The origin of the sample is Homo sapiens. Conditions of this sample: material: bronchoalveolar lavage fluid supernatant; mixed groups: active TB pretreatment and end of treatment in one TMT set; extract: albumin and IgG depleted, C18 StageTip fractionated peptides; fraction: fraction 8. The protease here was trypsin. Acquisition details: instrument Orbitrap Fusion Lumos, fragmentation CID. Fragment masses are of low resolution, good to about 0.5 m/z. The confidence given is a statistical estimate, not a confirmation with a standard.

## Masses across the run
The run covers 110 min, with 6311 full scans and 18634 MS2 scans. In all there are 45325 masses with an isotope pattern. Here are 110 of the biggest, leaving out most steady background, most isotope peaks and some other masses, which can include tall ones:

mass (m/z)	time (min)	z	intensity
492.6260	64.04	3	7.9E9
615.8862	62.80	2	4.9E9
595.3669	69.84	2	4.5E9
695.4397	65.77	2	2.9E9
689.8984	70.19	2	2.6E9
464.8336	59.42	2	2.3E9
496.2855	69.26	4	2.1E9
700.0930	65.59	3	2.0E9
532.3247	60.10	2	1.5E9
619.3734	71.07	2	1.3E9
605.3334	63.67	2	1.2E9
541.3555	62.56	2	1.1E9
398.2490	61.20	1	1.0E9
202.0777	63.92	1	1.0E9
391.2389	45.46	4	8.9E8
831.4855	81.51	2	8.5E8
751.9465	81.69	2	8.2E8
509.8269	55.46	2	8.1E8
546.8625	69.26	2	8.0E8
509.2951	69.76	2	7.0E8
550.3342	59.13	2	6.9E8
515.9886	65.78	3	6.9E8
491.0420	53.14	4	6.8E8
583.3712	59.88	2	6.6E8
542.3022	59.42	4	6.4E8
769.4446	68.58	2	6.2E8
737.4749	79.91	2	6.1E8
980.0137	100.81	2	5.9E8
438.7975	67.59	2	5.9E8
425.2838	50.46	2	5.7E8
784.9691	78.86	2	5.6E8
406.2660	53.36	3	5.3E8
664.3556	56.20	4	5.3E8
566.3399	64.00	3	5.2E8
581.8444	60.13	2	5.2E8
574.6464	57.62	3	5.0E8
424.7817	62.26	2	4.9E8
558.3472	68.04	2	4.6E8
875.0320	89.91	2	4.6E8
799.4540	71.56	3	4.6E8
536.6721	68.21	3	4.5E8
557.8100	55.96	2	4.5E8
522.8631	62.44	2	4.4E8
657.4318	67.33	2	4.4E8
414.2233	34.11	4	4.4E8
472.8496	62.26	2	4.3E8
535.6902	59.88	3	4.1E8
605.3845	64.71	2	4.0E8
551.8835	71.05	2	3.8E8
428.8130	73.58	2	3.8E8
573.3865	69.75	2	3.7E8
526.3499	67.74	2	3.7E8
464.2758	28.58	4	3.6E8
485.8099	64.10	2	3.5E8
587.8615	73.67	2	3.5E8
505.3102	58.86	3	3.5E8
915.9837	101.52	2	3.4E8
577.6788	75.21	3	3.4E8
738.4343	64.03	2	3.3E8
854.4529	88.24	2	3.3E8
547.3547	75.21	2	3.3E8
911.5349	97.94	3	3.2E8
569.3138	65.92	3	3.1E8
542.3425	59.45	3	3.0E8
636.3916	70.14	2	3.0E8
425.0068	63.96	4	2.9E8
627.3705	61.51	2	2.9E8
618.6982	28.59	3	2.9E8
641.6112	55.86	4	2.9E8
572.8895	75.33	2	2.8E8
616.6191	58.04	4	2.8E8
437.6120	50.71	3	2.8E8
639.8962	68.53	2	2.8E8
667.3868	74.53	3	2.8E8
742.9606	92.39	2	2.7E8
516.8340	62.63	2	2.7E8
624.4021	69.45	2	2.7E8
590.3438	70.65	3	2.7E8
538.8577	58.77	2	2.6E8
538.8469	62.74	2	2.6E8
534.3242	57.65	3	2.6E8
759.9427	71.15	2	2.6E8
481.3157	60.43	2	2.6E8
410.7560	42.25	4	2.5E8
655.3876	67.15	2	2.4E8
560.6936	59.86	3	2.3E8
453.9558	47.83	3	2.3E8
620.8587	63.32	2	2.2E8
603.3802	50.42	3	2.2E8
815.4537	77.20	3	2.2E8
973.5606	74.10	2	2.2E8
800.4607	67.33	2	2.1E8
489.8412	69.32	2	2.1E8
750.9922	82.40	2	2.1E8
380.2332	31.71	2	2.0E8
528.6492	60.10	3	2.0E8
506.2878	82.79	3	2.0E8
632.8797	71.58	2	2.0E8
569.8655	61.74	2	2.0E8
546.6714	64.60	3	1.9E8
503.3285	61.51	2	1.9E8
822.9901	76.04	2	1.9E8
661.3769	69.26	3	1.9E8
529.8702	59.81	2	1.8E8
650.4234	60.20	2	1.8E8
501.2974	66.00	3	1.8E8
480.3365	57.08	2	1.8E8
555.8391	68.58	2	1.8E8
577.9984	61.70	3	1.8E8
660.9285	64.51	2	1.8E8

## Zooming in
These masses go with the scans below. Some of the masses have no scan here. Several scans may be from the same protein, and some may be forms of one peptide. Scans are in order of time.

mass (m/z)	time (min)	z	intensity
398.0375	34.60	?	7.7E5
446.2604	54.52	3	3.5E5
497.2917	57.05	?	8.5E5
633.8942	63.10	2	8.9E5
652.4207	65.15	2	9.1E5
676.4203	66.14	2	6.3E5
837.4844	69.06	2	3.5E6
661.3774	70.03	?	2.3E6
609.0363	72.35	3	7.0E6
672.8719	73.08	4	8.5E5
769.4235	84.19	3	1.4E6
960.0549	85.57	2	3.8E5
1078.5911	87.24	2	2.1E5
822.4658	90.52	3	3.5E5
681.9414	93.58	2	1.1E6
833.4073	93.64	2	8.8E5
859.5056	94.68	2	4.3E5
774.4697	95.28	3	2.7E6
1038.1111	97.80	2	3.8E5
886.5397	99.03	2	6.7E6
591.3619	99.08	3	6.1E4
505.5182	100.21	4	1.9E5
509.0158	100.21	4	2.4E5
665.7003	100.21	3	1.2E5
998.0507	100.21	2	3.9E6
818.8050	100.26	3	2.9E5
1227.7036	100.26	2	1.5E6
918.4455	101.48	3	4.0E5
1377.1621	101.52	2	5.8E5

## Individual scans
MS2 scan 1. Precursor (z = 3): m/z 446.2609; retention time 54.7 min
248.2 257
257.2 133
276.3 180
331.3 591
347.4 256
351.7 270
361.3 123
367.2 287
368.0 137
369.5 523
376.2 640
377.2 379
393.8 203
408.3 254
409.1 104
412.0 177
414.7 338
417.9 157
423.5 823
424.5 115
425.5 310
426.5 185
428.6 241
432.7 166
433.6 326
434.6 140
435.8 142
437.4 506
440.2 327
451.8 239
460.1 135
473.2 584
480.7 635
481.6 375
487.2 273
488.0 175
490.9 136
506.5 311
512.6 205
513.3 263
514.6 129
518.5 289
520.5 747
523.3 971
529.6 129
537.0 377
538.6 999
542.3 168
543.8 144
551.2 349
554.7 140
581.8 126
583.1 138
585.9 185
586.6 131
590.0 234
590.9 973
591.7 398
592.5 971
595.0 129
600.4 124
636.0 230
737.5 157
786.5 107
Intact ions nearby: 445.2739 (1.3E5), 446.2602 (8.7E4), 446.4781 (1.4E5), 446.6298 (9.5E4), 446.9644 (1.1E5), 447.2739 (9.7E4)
Peptide: (+229.16)-HLAWINTPR - probable
Assignments: 276.3 is b3(2+), 367.2 is b1, 369.5 is b4(2+), 393.8 is y6(2+), 440.2 is parent-18(3+), 487.2 is y4, 523.3 is a3, 551.2 is b3, 581.8 is b8(2+), 600.4 is y5, 737.5 is b4, 786.5 is y6

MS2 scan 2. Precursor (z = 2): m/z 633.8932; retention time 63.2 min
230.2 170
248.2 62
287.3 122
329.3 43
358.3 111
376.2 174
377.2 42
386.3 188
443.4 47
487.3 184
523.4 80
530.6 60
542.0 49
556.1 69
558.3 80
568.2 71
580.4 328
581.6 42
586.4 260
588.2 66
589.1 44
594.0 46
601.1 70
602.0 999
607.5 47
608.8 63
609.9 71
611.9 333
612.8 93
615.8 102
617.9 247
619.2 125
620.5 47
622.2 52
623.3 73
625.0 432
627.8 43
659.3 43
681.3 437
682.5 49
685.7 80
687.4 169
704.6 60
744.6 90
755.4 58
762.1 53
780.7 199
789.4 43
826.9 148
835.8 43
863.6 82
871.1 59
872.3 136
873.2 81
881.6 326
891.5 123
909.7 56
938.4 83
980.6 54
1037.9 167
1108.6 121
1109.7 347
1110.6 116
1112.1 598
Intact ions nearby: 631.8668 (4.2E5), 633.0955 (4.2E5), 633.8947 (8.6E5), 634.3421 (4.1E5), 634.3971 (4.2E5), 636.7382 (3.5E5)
Peptide: (+229.16)-GVTVTGFK(+229.16) - secure
Assignments: 287.3 is b1, 358.3 is a2 or y1-18, 376.2 is y1, 377.2 is y1 13C, 386.3 is b2, 487.3 is b3, 523.4 is y2, 580.4 is y3, 586.4 is b4, 625.0 is parent-18(2+), 681.3 is y4, 682.5 is y4 13C, 687.4 is b5, 863.6 is y6-18 or a7, 881.6 is y6, 891.5 is b7, 980.6 is y7

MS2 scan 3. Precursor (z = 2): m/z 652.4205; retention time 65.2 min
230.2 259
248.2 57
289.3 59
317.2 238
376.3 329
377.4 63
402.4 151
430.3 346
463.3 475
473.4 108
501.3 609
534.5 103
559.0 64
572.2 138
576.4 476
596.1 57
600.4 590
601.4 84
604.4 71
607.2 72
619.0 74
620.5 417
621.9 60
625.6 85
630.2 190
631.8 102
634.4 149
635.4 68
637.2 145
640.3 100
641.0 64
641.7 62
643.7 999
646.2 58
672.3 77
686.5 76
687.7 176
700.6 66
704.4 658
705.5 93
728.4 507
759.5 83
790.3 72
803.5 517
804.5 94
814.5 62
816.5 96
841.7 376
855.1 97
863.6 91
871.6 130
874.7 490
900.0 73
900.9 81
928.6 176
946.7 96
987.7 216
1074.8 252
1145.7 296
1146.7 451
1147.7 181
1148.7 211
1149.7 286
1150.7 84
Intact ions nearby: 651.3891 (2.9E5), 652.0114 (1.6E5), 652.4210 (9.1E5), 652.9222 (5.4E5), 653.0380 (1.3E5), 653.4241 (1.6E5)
Peptide: (+229.16)-SLAVQLSK(+229.16) - secure
Assignments: 289.3 is a1, 317.2 is b1, 376.3 is y1, 377.4 is y1 13C, 402.4 is a2 or y5(2+), 430.3 is b2, 463.3 is y2, 473.4 is a3, 501.3 is b3, 576.4 is y3, 600.4 is b4, 601.4 is b4 13C, 643.7 is parent-18(2+), 686.5 is y4-18, 704.4 is y4, 705.5 is y4 13C, 728.4 is b5, 803.5 is y5, 804.5 is y5 13C, 841.7 is b6, 874.7 is y6, 928.6 is b7, 987.7 is y7

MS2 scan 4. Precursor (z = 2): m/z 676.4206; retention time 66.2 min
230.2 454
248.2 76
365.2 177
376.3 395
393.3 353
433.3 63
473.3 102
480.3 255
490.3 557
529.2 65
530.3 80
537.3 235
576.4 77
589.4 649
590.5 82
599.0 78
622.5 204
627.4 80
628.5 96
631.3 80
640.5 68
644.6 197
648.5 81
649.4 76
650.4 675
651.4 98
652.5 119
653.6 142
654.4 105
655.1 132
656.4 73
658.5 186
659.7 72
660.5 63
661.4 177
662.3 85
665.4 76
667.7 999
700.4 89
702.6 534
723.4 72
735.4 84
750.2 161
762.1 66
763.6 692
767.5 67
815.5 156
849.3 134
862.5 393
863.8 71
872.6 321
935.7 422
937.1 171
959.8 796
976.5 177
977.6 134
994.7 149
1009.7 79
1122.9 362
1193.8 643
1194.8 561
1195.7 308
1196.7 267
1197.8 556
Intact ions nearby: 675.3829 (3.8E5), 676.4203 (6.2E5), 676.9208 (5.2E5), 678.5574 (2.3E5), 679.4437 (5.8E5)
Peptide: (+229.16)-YSGLIVNK(+229.16) - secure
Assignments: 365.2 is a1, 376.3 is y1, 393.3 is b1, 473.3 is y2-17, 480.3 is b2, 490.3 is y2, 537.3 is b3, 589.4 is y3, 590.5 is y3 13C, 650.4 is b4, 651.4 is b4 13C, 667.7 is parent-18(2+), 702.6 is y4, 735.4 is a5, 763.6 is b5, 815.5 is y5, 862.5 is b6, 872.6 is y6, 959.8 is y7, 976.5 is b7, 977.6 is b7 13C

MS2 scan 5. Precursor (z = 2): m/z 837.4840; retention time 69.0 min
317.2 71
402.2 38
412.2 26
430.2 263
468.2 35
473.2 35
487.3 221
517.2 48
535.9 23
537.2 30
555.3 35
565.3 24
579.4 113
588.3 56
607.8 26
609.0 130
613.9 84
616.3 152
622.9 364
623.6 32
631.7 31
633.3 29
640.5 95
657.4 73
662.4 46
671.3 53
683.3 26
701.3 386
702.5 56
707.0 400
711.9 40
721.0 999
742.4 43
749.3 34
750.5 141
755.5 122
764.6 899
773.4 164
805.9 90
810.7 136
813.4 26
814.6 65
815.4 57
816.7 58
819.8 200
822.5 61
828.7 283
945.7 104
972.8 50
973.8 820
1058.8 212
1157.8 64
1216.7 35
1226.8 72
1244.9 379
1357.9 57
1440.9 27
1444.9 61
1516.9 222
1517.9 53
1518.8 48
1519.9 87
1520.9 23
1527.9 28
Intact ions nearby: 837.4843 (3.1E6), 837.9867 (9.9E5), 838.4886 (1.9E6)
Peptide: (+229.16)-SLWK(+229.16)PSSPVSQ - secure
Assignments: 317.2 is b1, 402.2 is a2, 430.2 is y4 or b2, 517.2 is y5, 579.4 is b6(2+), 588.3 is a3, 613.9 is y9-18(2+) or b7-18(2+), 616.3 is b3, 622.9 is y9(2+) or b7(2+), 683.3 is y7-18, 701.3 is y7, 702.5 is y7 13C, 721.0 is b9(2+), 764.6 is b10(2+), 828.7 is parent-18(2+), 945.7 is a4, 973.8 is b4, 1058.8 is y8, 1157.8 is b6, 1216.7 is a7, 1244.9 is y9 or b7, 1357.9 is y10, 1440.9 is b9, 1527.9 is b10

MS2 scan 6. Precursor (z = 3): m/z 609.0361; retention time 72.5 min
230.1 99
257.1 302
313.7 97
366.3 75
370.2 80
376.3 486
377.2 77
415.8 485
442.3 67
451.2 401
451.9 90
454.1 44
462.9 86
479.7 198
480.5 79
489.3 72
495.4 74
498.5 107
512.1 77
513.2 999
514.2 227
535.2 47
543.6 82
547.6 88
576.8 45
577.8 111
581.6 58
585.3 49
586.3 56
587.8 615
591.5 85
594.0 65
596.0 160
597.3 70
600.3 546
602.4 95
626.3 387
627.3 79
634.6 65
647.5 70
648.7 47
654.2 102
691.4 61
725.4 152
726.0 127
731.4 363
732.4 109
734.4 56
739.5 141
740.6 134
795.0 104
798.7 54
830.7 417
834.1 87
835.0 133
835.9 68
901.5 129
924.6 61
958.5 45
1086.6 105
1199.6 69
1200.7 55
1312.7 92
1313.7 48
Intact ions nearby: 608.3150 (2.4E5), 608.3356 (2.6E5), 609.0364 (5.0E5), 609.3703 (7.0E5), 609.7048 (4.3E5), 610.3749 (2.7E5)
Peptide: (+229.16)-SATLEVAGQLIHK(+229.16) - secure
Assignments: 257.1 is y2(2+), 313.7 is y3(2+), 370.2 is b2-18 or y4(2+), 376.3 is y1, 377.2 is y1 13C, 415.8 is b6(2+), 442.3 is b7-18(2+), 451.2 is b7(2+), 462.9 is y6(2+), 479.7 is b8(2+), 489.3 is b3, 495.4 is y2-18, 498.5 is y7(2+), 513.2 is y2, 514.2 is y2 13C, 543.6 is b9(2+), 591.5 is b10-18(2+), 600.3 is b10(2+), 602.4 is b4, 626.3 is y3, 627.3 is y3 13C, 725.4 is b12(2+), 731.4 is b5, 732.4 is b5 13C, 739.5 is y4, 901.5 is b7, 924.6 is y6, 958.5 is b8, 1086.6 is b9, 1199.6 is b10, 1200.7 is b10 13C, 1312.7 is b11, 1313.7 is b11 13C

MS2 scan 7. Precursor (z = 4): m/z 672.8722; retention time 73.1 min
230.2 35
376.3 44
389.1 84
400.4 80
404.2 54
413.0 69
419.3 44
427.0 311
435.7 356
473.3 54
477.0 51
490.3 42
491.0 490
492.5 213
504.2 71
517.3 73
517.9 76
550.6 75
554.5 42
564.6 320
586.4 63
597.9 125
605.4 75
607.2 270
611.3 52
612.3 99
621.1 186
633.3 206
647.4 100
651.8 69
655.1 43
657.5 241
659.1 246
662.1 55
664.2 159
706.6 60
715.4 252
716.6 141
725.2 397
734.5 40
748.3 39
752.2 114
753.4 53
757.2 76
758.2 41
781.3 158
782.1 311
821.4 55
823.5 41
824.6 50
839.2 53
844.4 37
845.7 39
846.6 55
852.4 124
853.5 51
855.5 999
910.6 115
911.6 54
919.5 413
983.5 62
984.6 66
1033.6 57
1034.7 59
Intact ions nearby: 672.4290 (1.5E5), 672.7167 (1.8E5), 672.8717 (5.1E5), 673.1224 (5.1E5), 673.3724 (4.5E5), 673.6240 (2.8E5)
Peptide: (+229.16)-GIWEHQFLVQNTTEK(+229.16)PFR - secure
Assignments: 389.1 is y4(2+), 400.4 is b2, 419.3 is y3, 427.0 is b5(2+), 491.0 is b6(2+), 564.6 is b7(2+), 586.4 is b3, 621.1 is b8(2+), 659.1 is y14(3+), 715.4 is b4, 725.2 is y10(2+), 734.5 is b10(2+), 781.3 is y11(2+), 852.4 is b5, 853.5 is b5 13C, 855.5 is y12(2+), 919.5 is y13(2+)

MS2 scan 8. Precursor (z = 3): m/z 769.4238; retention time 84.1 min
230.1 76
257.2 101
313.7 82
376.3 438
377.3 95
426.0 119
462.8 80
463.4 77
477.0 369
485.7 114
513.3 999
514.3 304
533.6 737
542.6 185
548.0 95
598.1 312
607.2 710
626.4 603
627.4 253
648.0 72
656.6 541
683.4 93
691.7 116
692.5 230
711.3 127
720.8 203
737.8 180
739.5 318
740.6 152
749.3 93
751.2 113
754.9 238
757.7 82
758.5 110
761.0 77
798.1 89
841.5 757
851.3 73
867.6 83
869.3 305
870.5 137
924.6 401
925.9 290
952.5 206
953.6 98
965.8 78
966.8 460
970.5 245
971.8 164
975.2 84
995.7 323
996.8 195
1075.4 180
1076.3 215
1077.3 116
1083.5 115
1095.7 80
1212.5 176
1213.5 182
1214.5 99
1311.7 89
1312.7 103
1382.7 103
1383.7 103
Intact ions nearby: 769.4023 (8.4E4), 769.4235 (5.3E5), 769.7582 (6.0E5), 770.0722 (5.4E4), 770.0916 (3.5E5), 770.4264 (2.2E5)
Relative to scan 6, this peptide measures about 481.16 Da heavier. The peaks in common include that scan's y1, y2, y2(2+), y3, y3(2+), y4, y6 and y6(2+). Shifted by that mass, divided by the ion's charge: that scan's b3 to 970.5 (b7 here), b4 to 1083.5 (b8 here), b5 to 1212.5 (b9 here), b6(2+) to 656.6 (b10(2+) here), b7 to 1382.7 (b11 here).
Peptide: (+229.16)-SFSC(+57.02)SATLEVAGQLIHK(+229.16) - secure
Assignments: 257.2 is y2(2+), 313.7 is y3(2+), 376.3 is y1, 377.3 is y1 13C, 462.8 is y6(2+), 513.3 is y2, 514.3 is y2 13C, 533.6 is b8-18(2+), 542.6 is b8(2+), 548.0 is y8(2+), 598.1 is b9-18(2+), 607.2 is b9(2+), 626.4 is y3, 627.4 is y3 13C, 656.6 is b10(2+), 711.3 is b4, 720.8 is b12(2+), 739.5 is y4, 740.6 is y4 13C, 754.9 is y12(2+), 851.3 is b6-18, 867.6 is y5, 869.3 is b6, 870.5 is b6 13C, 924.6 is y6, 952.5 is b7-18, 953.6 is b7-18 13C, 965.8 is b16(2+), 970.5 is b7, 995.7 is y7 or y16(2+), 1083.5 is b8, 1212.5 is b9, 1311.7 is b10, 1382.7 is b11, 1383.7 is b11 13C

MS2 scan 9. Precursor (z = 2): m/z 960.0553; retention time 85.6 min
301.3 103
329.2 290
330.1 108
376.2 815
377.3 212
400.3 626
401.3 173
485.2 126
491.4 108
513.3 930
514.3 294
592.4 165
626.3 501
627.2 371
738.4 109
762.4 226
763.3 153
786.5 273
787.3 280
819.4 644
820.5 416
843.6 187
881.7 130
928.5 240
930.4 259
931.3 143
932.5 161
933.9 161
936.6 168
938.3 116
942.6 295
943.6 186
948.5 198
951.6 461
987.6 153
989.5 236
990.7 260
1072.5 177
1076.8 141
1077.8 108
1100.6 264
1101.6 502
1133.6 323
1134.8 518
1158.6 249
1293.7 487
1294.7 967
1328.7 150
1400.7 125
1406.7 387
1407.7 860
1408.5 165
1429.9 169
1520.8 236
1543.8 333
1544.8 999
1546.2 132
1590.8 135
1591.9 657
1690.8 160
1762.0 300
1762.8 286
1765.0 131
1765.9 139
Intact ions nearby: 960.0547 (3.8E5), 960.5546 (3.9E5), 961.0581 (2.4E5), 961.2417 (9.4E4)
Peptide: (+229.16)-VAIIC(+57.02)GSGLGGLTDK(+229.16) - secure
Assignments: 301.3 is a1, 329.2 is b1, 376.2 is y1, 377.3 is y1 13C, 400.3 is b2, 401.3 is b2 13C, 491.4 is y2, 513.3 is b3, 514.3 is b3 13C, 592.4 is y3, 626.3 is b4, 762.4 is y5, 786.5 is b5, 819.4 is y6, 820.5 is y6 13C, 932.5 is y7, 987.6 is b8, 989.5 is y8, 1100.6 is b9, 1133.6 is y10, 1293.7 is y11, 1406.7 is y12, 1543.8 is b14, 1590.8 is y14

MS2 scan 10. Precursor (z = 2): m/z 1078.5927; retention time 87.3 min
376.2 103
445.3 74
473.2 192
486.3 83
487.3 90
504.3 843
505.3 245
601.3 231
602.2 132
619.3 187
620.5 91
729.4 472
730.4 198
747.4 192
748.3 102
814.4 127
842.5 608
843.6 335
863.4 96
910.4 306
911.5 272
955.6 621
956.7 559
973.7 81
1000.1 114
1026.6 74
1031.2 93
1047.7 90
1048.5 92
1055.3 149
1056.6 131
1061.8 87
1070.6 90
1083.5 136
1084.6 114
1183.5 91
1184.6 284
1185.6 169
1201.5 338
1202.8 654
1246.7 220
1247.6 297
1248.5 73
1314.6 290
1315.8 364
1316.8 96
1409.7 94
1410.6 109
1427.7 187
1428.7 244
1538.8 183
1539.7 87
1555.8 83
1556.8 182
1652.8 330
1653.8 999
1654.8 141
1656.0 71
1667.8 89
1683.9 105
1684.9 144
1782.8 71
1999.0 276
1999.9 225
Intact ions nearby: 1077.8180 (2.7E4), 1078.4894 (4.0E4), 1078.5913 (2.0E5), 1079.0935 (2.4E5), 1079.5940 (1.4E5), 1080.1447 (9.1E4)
Peptide: (+229.16)-SGVQQLIQYYQDQK(+229.16) - secure
Assignments: 376.2 is y1, 445.3 is a3, 473.2 is b3, 486.3 is y2-18, 487.3 is y2-17, 504.3 is y2, 505.3 is y2 13C, 601.3 is b4, 619.3 is y3, 620.5 is y3 13C, 729.4 is b5, 730.4 is b5 13C, 747.4 is y4, 748.3 is y4 13C, 814.4 is a6, 842.5 is b6, 843.6 is b6 13C, 910.4 is y5, 955.6 is b7, 1083.5 is b8, 1084.6 is b8 13C, 1183.5 is y7-18, 1184.6 is y7-17, 1185.6 is y7-17 13C, 1201.5 is y7, 1246.7 is b9, 1314.6 is y8, 1409.7 is b10, 1410.6 is y9-17, 1427.7 is y9, 1538.8 is y10-17, 1539.7 is y10-17 13C, 1555.8 is y10, 1652.8 is b12, 1683.9 is y11, 1782.8 is y12

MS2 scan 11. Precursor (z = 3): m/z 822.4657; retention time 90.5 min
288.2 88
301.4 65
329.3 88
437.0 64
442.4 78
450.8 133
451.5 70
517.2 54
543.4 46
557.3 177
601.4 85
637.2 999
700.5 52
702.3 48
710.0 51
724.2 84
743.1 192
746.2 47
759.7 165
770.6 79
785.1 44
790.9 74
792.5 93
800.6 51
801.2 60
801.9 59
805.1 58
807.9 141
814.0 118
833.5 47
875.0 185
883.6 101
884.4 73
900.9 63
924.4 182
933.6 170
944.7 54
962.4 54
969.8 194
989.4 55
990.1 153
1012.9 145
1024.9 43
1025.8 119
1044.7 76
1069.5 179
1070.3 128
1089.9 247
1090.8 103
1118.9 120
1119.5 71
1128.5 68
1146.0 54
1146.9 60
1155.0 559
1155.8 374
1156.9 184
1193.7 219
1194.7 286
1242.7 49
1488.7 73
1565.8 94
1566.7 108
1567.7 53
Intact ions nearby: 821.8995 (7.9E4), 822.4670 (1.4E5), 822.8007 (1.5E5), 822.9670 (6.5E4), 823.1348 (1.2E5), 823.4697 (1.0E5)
Peptide: (+229.16)-VLTK(+229.16)PC(+57.02)DSSAFTVLAELR - secure
Assignments: 288.2 is y2, 329.3 is b1, 442.4 is b2, 450.8 is b4(2+), 543.4 is b3, 601.4 is y5, 637.2 is b7(2+), 700.5 is y6, 724.2 is b9(2+), 759.7 is b10(2+), 883.6 is b12(2+) or b4-17, 924.4 is b13-18(2+) or b13-17(2+), 962.4 is y15(2+), 1012.9 is y16(2+), 1069.5 is y17(2+), 1089.9 is b16(2+), 1146.0 is b17(2+), 1193.7 is y11, 1565.8 is y14, 1566.7 is y14 13C

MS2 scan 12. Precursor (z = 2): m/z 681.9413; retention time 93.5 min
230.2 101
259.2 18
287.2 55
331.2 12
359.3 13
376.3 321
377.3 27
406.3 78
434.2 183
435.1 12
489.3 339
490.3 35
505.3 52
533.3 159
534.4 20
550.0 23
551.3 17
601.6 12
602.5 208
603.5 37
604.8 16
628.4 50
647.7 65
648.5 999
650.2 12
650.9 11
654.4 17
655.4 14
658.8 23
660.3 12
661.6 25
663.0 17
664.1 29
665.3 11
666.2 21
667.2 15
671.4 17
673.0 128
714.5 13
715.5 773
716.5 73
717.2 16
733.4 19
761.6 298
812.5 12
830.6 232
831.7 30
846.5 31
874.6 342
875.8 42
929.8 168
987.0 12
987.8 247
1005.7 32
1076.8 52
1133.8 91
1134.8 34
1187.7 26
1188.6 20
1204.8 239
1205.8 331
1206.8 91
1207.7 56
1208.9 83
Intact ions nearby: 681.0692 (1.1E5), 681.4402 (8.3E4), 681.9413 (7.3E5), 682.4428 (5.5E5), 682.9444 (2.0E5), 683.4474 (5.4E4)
Peptide: (+229.16)-GFVDLIIK(+229.16) - secure
Assignments: 287.2 is b1, 376.3 is y1, 377.3 is y1 13C, 406.3 is a2, 434.2 is b2, 435.1 is b2 13C, 489.3 is y2, 490.3 is y2 13C, 505.3 is a3, 533.3 is b3, 534.4 is b3 13C, 602.5 is y3, 603.5 is y3 13C, 648.5 is b4, 673.0 is parent-18(2+), 715.5 is y4, 716.5 is y4 13C, 761.6 is b5, 830.6 is y5, 831.7 is y5 13C, 846.5 is a6, 874.6 is b6, 929.8 is y6, 987.8 is b7, 1076.8 is y7

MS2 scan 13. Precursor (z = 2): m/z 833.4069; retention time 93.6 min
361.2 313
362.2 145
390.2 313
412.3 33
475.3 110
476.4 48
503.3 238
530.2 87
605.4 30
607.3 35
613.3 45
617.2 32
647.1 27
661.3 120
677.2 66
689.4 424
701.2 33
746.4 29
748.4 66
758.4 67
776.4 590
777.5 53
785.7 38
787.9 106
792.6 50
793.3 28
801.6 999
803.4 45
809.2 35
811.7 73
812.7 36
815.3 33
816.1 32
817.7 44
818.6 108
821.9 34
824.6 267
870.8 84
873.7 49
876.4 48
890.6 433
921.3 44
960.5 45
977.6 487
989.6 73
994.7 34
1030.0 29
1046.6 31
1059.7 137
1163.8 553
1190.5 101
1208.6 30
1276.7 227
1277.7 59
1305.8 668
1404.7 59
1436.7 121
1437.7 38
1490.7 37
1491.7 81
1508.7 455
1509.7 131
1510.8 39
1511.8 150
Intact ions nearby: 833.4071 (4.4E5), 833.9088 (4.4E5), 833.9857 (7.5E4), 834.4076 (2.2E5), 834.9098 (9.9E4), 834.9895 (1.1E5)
Peptide: (+229.16)-C(+57.02)LWSPWMDVSR - secure
Assignments: 361.2 is y3, 390.2 is b1, 475.3 is a2, 503.3 is b2, 607.3 is y5, 661.3 is a3, 689.4 is b3, 748.4 is a4, 758.4 is b4-18, 776.4 is b4, 777.5 is b4 13C, 824.6 is parent-18(2+), 890.6 is y7, 960.5 is y8-17, 977.6 is y8, 1059.7 is b6, 1163.8 is y9, 1190.5 is b7, 1276.7 is y10, 1305.8 is b8, 1404.7 is b9, 1491.7 is b10

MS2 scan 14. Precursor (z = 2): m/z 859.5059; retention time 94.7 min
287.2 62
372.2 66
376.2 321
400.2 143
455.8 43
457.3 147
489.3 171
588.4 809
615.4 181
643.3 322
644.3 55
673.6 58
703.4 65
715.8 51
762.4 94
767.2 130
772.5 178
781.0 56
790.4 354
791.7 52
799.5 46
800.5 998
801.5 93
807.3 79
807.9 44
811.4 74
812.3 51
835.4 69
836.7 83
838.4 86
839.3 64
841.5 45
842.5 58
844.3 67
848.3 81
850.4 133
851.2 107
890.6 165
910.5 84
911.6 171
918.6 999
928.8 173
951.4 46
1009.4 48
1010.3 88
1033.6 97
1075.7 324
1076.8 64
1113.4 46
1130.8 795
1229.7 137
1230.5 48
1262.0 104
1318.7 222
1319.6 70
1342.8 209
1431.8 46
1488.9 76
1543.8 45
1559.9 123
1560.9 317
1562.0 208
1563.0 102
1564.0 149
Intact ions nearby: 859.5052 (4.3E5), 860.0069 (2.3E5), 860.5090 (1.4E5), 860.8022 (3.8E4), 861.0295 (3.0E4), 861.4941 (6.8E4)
Peptide: (+229.16)-GIGWFQPDVLK(+229.16) - secure
Assignments: 287.2 is b1, 372.2 is a2, 376.2 is y1, 400.2 is b2, 455.8 is y6-18(2+), 457.3 is b3, 489.3 is y2, 588.4 is y3, 615.4 is a4, 643.3 is b4, 644.3 is b4 13C, 703.4 is y4, 762.4 is a5, 772.5 is b5-18, 790.4 is b5, 800.5 is y5, 801.5 is y5 13C, 850.4 is parent-18(2+), 911.6 is y6-17, 918.6 is b6, 928.8 is y6, 1075.7 is y7, 1076.8 is y7 13C, 1113.4 is b8-17, 1229.7 is b9, 1318.7 is y9, 1319.6 is y9 13C, 1342.8 is b10, 1431.8 is y10

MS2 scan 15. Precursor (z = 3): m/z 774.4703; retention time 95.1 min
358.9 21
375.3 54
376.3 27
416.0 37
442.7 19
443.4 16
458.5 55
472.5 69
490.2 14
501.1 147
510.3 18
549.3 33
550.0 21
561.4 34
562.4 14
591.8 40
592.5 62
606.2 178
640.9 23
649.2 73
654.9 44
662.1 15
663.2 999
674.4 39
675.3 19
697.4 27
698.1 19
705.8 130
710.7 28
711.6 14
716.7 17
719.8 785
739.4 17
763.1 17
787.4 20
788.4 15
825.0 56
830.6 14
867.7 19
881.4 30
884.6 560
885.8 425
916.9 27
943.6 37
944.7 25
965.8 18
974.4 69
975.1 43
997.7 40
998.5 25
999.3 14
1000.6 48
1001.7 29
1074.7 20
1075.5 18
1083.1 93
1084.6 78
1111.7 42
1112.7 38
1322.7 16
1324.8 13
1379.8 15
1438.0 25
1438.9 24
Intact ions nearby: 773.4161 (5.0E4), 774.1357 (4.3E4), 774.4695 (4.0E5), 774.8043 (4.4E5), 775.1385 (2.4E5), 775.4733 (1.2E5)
Peptide: (+229.16)-K(+229.16)EGGLGPLNIPLLADVTR - secure
Assignments: 358.9 is b2(2+), 375.3 is y3, 416.0 is b4(2+), 472.5 is b5(2+), 501.1 is b6(2+), 549.3 is b7(2+), 561.4 is y5, 562.4 is y5 13C, 606.2 is b8(2+), 663.2 is b9(2+), 674.4 is y6, 675.3 is y6 13C, 719.8 is b10(2+), 787.4 is y7, 830.6 is b4, 884.6 is y8, 943.6 is b5, 944.7 is b5 13C, 974.4 is b15(2+), 997.7 is y9, 998.5 is y9 13C, 1000.6 is b6, 1001.7 is b6 13C, 1111.7 is y10, 1438.0 is b10, 1438.9 is b10 13C

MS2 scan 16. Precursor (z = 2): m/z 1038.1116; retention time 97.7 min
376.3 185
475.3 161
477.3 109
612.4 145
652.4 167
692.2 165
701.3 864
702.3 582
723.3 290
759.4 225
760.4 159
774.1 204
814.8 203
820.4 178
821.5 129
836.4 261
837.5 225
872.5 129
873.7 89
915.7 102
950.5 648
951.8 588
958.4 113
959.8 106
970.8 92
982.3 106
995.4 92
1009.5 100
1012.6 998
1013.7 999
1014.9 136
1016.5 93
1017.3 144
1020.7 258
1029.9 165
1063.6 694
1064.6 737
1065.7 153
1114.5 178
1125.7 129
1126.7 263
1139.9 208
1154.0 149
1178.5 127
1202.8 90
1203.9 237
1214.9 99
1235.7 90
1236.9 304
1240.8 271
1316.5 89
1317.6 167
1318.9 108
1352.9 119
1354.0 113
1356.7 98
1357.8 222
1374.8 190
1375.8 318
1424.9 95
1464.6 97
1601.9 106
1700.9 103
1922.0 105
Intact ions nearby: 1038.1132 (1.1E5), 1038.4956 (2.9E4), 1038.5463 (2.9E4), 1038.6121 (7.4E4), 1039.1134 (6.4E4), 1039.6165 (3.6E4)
Peptide: (+229.16)-TSSFALNLPTLPEVK(+229.16) - secure
Assignments: 376.3 is y1, 475.3 is y2, 477.3 is a3, 652.4 is b4, 701.3 is y4, 723.3 is b5, 836.4 is b6, 950.5 is b7, 1012.6 is y7, 1063.6 is b8, 1125.7 is y8, 1352.9 is y10, 1354.0 is y10 13C, 1356.7 is b11-18, 1357.8 is b11-17, 1374.8 is b11

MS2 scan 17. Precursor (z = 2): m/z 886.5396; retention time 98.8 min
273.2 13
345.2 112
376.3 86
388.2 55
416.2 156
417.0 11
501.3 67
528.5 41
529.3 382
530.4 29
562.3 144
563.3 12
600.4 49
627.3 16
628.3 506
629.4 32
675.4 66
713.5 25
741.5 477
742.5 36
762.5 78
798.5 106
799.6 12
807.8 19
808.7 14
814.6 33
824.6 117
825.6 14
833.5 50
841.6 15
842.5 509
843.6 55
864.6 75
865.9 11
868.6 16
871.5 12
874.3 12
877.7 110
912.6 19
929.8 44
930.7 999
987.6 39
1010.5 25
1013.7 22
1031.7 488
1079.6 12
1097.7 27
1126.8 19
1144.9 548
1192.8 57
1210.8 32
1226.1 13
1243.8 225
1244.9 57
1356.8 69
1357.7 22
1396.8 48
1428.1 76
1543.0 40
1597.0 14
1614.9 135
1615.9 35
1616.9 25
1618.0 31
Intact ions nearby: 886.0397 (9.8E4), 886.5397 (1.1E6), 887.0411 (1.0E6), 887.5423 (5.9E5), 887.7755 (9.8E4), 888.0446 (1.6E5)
Peptide: (+229.16)-DALVLTPASLWK(+229.16) - secure
Assignments: 345.2 is b1, 376.3 is y1, 388.2 is a2, 416.2 is b2, 417.0 is b2 13C, 501.3 is a3, 529.3 is b3, 530.4 is b3 13C, 562.3 is y2, 563.3 is y2 13C, 600.4 is a4, 628.3 is b4, 629.4 is b4 13C, 675.4 is y3, 713.5 is a5, 741.5 is b5, 742.5 is b5 13C, 762.5 is y4, 814.6 is a6, 824.6 is b6-18, 825.6 is b6-18 13C, 833.5 is y5, 842.5 is b6, 843.6 is b6 13C, 877.7 is parent-18(2+), 912.6 is y6-18, 930.7 is y6, 1010.5 is b8, 1013.7 is y7-18, 1031.7 is y7, 1079.6 is b9-18, 1097.7 is b9, 1144.9 is y8, 1192.8 is b10-18, 1210.8 is b10, 1243.8 is y9, 1244.9 is y9 13C, 1356.8 is y10, 1357.7 is y10 13C, 1396.8 is b11

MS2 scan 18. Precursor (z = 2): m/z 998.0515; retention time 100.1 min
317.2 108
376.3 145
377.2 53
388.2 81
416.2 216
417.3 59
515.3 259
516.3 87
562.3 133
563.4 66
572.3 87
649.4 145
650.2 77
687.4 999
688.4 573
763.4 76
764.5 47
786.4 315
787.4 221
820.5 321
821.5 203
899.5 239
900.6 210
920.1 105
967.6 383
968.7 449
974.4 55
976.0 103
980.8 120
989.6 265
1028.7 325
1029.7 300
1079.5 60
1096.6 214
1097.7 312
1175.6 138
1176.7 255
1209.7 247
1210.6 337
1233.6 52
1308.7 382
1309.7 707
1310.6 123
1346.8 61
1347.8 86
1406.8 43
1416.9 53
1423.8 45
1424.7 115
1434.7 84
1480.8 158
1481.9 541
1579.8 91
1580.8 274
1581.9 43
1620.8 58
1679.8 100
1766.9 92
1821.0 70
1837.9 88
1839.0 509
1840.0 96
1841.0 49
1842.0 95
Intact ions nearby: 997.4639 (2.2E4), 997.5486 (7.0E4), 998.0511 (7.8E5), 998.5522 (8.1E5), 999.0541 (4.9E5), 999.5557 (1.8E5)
Peptide: (+229.16)-SVVGDVLEFGNSWK(+229.16) - secure
Assignments: 317.2 is b1, 376.3 is y1, 377.2 is y1 13C, 388.2 is a2, 416.2 is b2, 417.3 is b2 13C, 515.3 is b3, 516.3 is b3 13C, 562.3 is y2, 563.4 is y2 13C, 572.3 is b4, 649.4 is y3, 650.2 is y3 13C, 687.4 is b5, 688.4 is b5 13C, 763.4 is y4, 764.5 is y4 13C, 786.4 is b6, 820.5 is y5, 821.5 is y5 13C, 899.5 is b7, 967.6 is y6, 1028.7 is b8, 1079.5 is y7-17, 1096.6 is y7, 1175.6 is b9, 1209.7 is y8, 1308.7 is y9, 1346.8 is b11, 1406.8 is y10-17, 1416.9 is b12-17, 1423.8 is y10, 1480.8 is y11, 1579.8 is y12

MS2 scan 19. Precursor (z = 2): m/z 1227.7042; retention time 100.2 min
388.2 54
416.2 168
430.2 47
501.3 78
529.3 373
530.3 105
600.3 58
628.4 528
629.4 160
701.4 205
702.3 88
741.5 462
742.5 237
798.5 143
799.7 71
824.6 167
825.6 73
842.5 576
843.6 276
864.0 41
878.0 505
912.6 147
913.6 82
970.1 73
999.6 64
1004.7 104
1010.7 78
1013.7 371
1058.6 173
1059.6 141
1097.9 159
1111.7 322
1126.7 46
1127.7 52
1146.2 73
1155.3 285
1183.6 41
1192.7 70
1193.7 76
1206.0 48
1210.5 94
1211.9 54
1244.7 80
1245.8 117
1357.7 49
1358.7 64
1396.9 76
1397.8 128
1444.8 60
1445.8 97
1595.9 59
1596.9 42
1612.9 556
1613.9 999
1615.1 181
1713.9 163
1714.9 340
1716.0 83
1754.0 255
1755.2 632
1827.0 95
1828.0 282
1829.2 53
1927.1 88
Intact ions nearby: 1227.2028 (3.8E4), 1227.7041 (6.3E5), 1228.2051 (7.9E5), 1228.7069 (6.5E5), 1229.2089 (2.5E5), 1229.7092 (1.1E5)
Compared with scan 17, the neutral mass is about 682.33 Da heavier. The peaks in common include scan 17's b2, b3, b4, b5, b6, b8 and b11. Shifted by that mass: that scan's y1 to 1058.6 (y8 here), y2 to 1244.7 (y9 here), y3 to 1357.7 (y10 here), y4 to 1444.8 (y11 here), y6 to 1612.9 (y13 here).
Peptide: (+229.16)-DALVLTPASLWK(+229.16)PSSPVSQ - secure
Assignments: 388.2 is a2, 416.2 is b2, 430.2 is y4, 501.3 is a3, 529.3 is b3, 530.3 is b3 13C, 600.3 is a4, 628.4 is b4, 629.4 is b4 13C, 701.4 is y7, 702.3 is y7 13C, 741.5 is b5, 742.5 is b5 13C, 824.6 is b6-18, 825.6 is b6-18 13C, 842.5 is b6, 843.6 is b6 13C, 878.0 is b12(2+), 1010.7 is b8, 1058.6 is y8, 1059.6 is y8 13C, 1192.7 is b10-18, 1193.7 is b10-17, 1244.7 is y9, 1357.7 is y10, 1396.9 is b11, 1444.8 is y11, 1595.9 is y13-17, 1596.9 is y13-17 13C, 1612.9 is y13, 1713.9 is y14, 1754.0 is b12, 1827.0 is y15

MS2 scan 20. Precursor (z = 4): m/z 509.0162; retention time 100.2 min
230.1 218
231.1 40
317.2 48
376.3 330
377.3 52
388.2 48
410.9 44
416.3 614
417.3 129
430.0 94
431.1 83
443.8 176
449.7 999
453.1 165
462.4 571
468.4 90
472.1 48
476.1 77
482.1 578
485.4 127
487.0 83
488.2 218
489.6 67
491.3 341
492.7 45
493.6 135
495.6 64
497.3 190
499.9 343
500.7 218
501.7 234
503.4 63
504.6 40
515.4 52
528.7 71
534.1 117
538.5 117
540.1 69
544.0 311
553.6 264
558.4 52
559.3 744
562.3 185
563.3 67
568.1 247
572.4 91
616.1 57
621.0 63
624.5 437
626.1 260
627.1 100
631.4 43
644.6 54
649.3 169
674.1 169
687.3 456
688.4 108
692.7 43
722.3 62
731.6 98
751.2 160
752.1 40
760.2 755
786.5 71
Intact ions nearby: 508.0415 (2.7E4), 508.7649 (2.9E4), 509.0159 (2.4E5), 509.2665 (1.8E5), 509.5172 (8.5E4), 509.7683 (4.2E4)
Relative to scan 18, this peptide measures about 37.95 Da heavier. The peaks in common include scan 18's b2, b3, b4, b5, b6, y1, y2 and y3.
Peptide: (+229.16)-SVVGDVLEFGNSWK(+229.16) plus a calcium ion in place of two protons (+37.947 Da), site not determined - probable
Assignments: 317.2 is b1, 376.3 is y1, 377.3 is y1 13C, 388.2 is a2, 416.3 is b2, 417.3 is b2 13C, 497.3 is b3-18, 515.4 is b3, 562.3 is y2, 563.3 is y2 13C, 572.4 is b4, 624.5 is y8(2+), 631.4 is y3-18, 649.3 is y3, 674.1 is y9(2+), 687.3 is b5, 688.4 is b5 13C, 731.6 is y10(2+), 760.2 is y11(2+), 786.5 is b6

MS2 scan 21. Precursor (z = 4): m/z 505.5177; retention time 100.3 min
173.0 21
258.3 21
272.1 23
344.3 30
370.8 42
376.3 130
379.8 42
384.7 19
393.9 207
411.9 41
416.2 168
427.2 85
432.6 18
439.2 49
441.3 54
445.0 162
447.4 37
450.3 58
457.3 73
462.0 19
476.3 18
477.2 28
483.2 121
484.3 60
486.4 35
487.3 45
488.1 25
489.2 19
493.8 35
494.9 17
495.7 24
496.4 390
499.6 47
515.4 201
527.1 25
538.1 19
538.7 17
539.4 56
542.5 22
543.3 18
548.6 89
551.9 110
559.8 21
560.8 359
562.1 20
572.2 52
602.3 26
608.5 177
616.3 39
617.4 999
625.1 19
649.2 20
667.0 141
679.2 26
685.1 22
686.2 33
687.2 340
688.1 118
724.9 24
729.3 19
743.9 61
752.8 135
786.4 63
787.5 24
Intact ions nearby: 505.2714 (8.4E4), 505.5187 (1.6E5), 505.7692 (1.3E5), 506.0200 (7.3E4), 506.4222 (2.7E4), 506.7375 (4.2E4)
Peptide: no peptide assigned

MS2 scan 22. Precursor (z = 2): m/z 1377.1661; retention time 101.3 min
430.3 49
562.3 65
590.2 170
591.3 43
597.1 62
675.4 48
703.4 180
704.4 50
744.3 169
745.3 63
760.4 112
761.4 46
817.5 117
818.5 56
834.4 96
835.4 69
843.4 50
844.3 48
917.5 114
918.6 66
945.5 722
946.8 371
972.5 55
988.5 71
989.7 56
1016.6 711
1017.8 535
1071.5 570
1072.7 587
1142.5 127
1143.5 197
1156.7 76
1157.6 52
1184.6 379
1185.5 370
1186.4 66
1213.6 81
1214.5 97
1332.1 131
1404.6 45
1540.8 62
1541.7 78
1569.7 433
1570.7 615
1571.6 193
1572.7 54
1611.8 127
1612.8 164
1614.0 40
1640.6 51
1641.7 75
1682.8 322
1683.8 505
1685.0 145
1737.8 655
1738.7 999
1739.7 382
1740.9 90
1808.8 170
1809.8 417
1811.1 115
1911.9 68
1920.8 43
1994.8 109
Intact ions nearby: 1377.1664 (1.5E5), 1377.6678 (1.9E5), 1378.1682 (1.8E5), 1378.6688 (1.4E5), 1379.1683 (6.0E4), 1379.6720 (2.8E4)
Peptide: (+229.16)-LSC(+57.02)IGGQAPAPVC(+57.02)AAPMVFFDC(+57.02)R - secure
Assignments: 430.3 is b2, 562.3 is a3, 590.2 is b3, 591.3 is b3 13C, 597.1 is y4, 675.4 is a4, 703.4 is b4, 704.4 is b4 13C, 744.3 is y5, 745.3 is y5 13C, 760.4 is b5, 761.4 is b5 13C, 817.5 is b6, 818.5 is b6 13C, 843.4 is y6, 917.5 is a7, 945.5 is b7, 988.5 is a8, 1016.6 is b8, 1071.5 is y8, 1142.5 is y9, 1156.7 is a10, 1184.6 is b10, 1213.6 is y10, 1540.8 is b13, 1569.7 is y13, 1611.8 is b14, 1640.6 is y14, 1682.8 is b15, 1737.8 is y15, 1808.8 is y16

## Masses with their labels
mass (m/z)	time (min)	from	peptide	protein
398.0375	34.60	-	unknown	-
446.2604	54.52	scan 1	(+229.16)-HLAWINTPR	PRDX2 (or a close relative)
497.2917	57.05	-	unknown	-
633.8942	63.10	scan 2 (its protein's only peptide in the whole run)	(+229.16)-GVTVTGFK(+229.16)	ADGRF5 (rests on one peptide)
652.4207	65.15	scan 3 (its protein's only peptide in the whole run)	(+229.16)-SLAVQLSK(+229.16)	GET3 (rests on one peptide)
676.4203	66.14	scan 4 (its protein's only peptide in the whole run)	(+229.16)-YSGLIVNK(+229.16)	DPP9 (rests on one peptide)
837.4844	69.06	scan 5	(+229.16)-SLWK(+229.16)PSSPVSQ	BPIFB1
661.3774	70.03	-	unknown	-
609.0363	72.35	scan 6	(+229.16)-SATLEVAGQLIHK(+229.16)	ICAM1
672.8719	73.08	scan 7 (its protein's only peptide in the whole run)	(+229.16)-GIWEHQFLVQNTTEK(+229.16)PFR	SERPINB10 (rests on one peptide)
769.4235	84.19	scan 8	(+229.16)-SFSC(+57.02)SATLEVAGQLIHK(+229.16)	ICAM1
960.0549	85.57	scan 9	(+229.16)-VAIIC(+57.02)GSGLGGLTDK(+229.16)	PNP
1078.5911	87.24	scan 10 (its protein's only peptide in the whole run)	(+229.16)-SGVQQLIQYYQDQK(+229.16)	APOF (rests on one peptide)
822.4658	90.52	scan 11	(+229.16)-VLTK(+229.16)PC(+57.02)DSSAFTVLAELR	MUC5AC
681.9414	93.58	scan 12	(+229.16)-GFVDLIIK(+229.16)	CYB5R2
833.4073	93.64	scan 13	(+229.16)-C(+57.02)LWSPWMDVSR	MUC5AC
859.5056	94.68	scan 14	(+229.16)-GIGWFQPDVLK(+229.16)	BPIFB1
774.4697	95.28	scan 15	(+229.16)-K(+229.16)EGGLGPLNIPLLADVTR	PRDX2
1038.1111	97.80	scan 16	(+229.16)-TSSFALNLPTLPEVK(+229.16)	APOB
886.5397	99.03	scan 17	(+229.16)-DALVLTPASLWK(+229.16)	BPIFB1
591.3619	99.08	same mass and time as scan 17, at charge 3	(+229.16)-DALVLTPASLWK(+229.16)	BPIFB1
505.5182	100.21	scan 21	unknown	-
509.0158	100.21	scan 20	(+229.16)-SVVGDVLEFGNSWK(+229.16) plus a calcium ion in place of two protons (+37.947 Da), site not determined	MUC5AC
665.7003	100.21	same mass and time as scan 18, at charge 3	(+229.16)-SVVGDVLEFGNSWK(+229.16)	MUC5AC
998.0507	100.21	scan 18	(+229.16)-SVVGDVLEFGNSWK(+229.16)	MUC5AC
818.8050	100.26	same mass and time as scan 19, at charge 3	(+229.16)-DALVLTPASLWK(+229.16)PSSPVSQ	BPIFB1
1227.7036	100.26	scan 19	(+229.16)-DALVLTPASLWK(+229.16)PSSPVSQ	BPIFB1
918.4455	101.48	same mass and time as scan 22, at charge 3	(+229.16)-LSC(+57.02)IGGQAPAPVC(+57.02)AAPMVFFDC(+57.02)R	MUC5AC
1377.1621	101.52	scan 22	(+229.16)-LSC(+57.02)IGGQAPAPVC(+57.02)AAPMVFFDC(+57.02)R	MUC5AC

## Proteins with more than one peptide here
- Scans 1 and 15: 2 peptides of Peroxiredoxin-2 (PRDX2, P32119). These scans cover residues 83-109 of its 198 residues. 1 of the peptides could also come from a close relative.
- Scans 5, 14, 17 and 19: 4 peptides of BPI fold-containing family B member 1 (BPIFB1, Q8TDL5). These scans cover residues 413-423 and 466-484 of its 484 residues.
- Scans 6 and 8: 2 peptides of Intercellular adhesion molecule 1 (ICAM1, P05362). These scans cover residues 368-384 of its 532 residues.
- Scans 11, 13, 18, 20 and 22: 4 peptides of Mucin-5AC (MUC5AC, P98088). These scans cover residues 459-476, 790-812, 1053-1066 and 1387-1397 of its 5654 residues.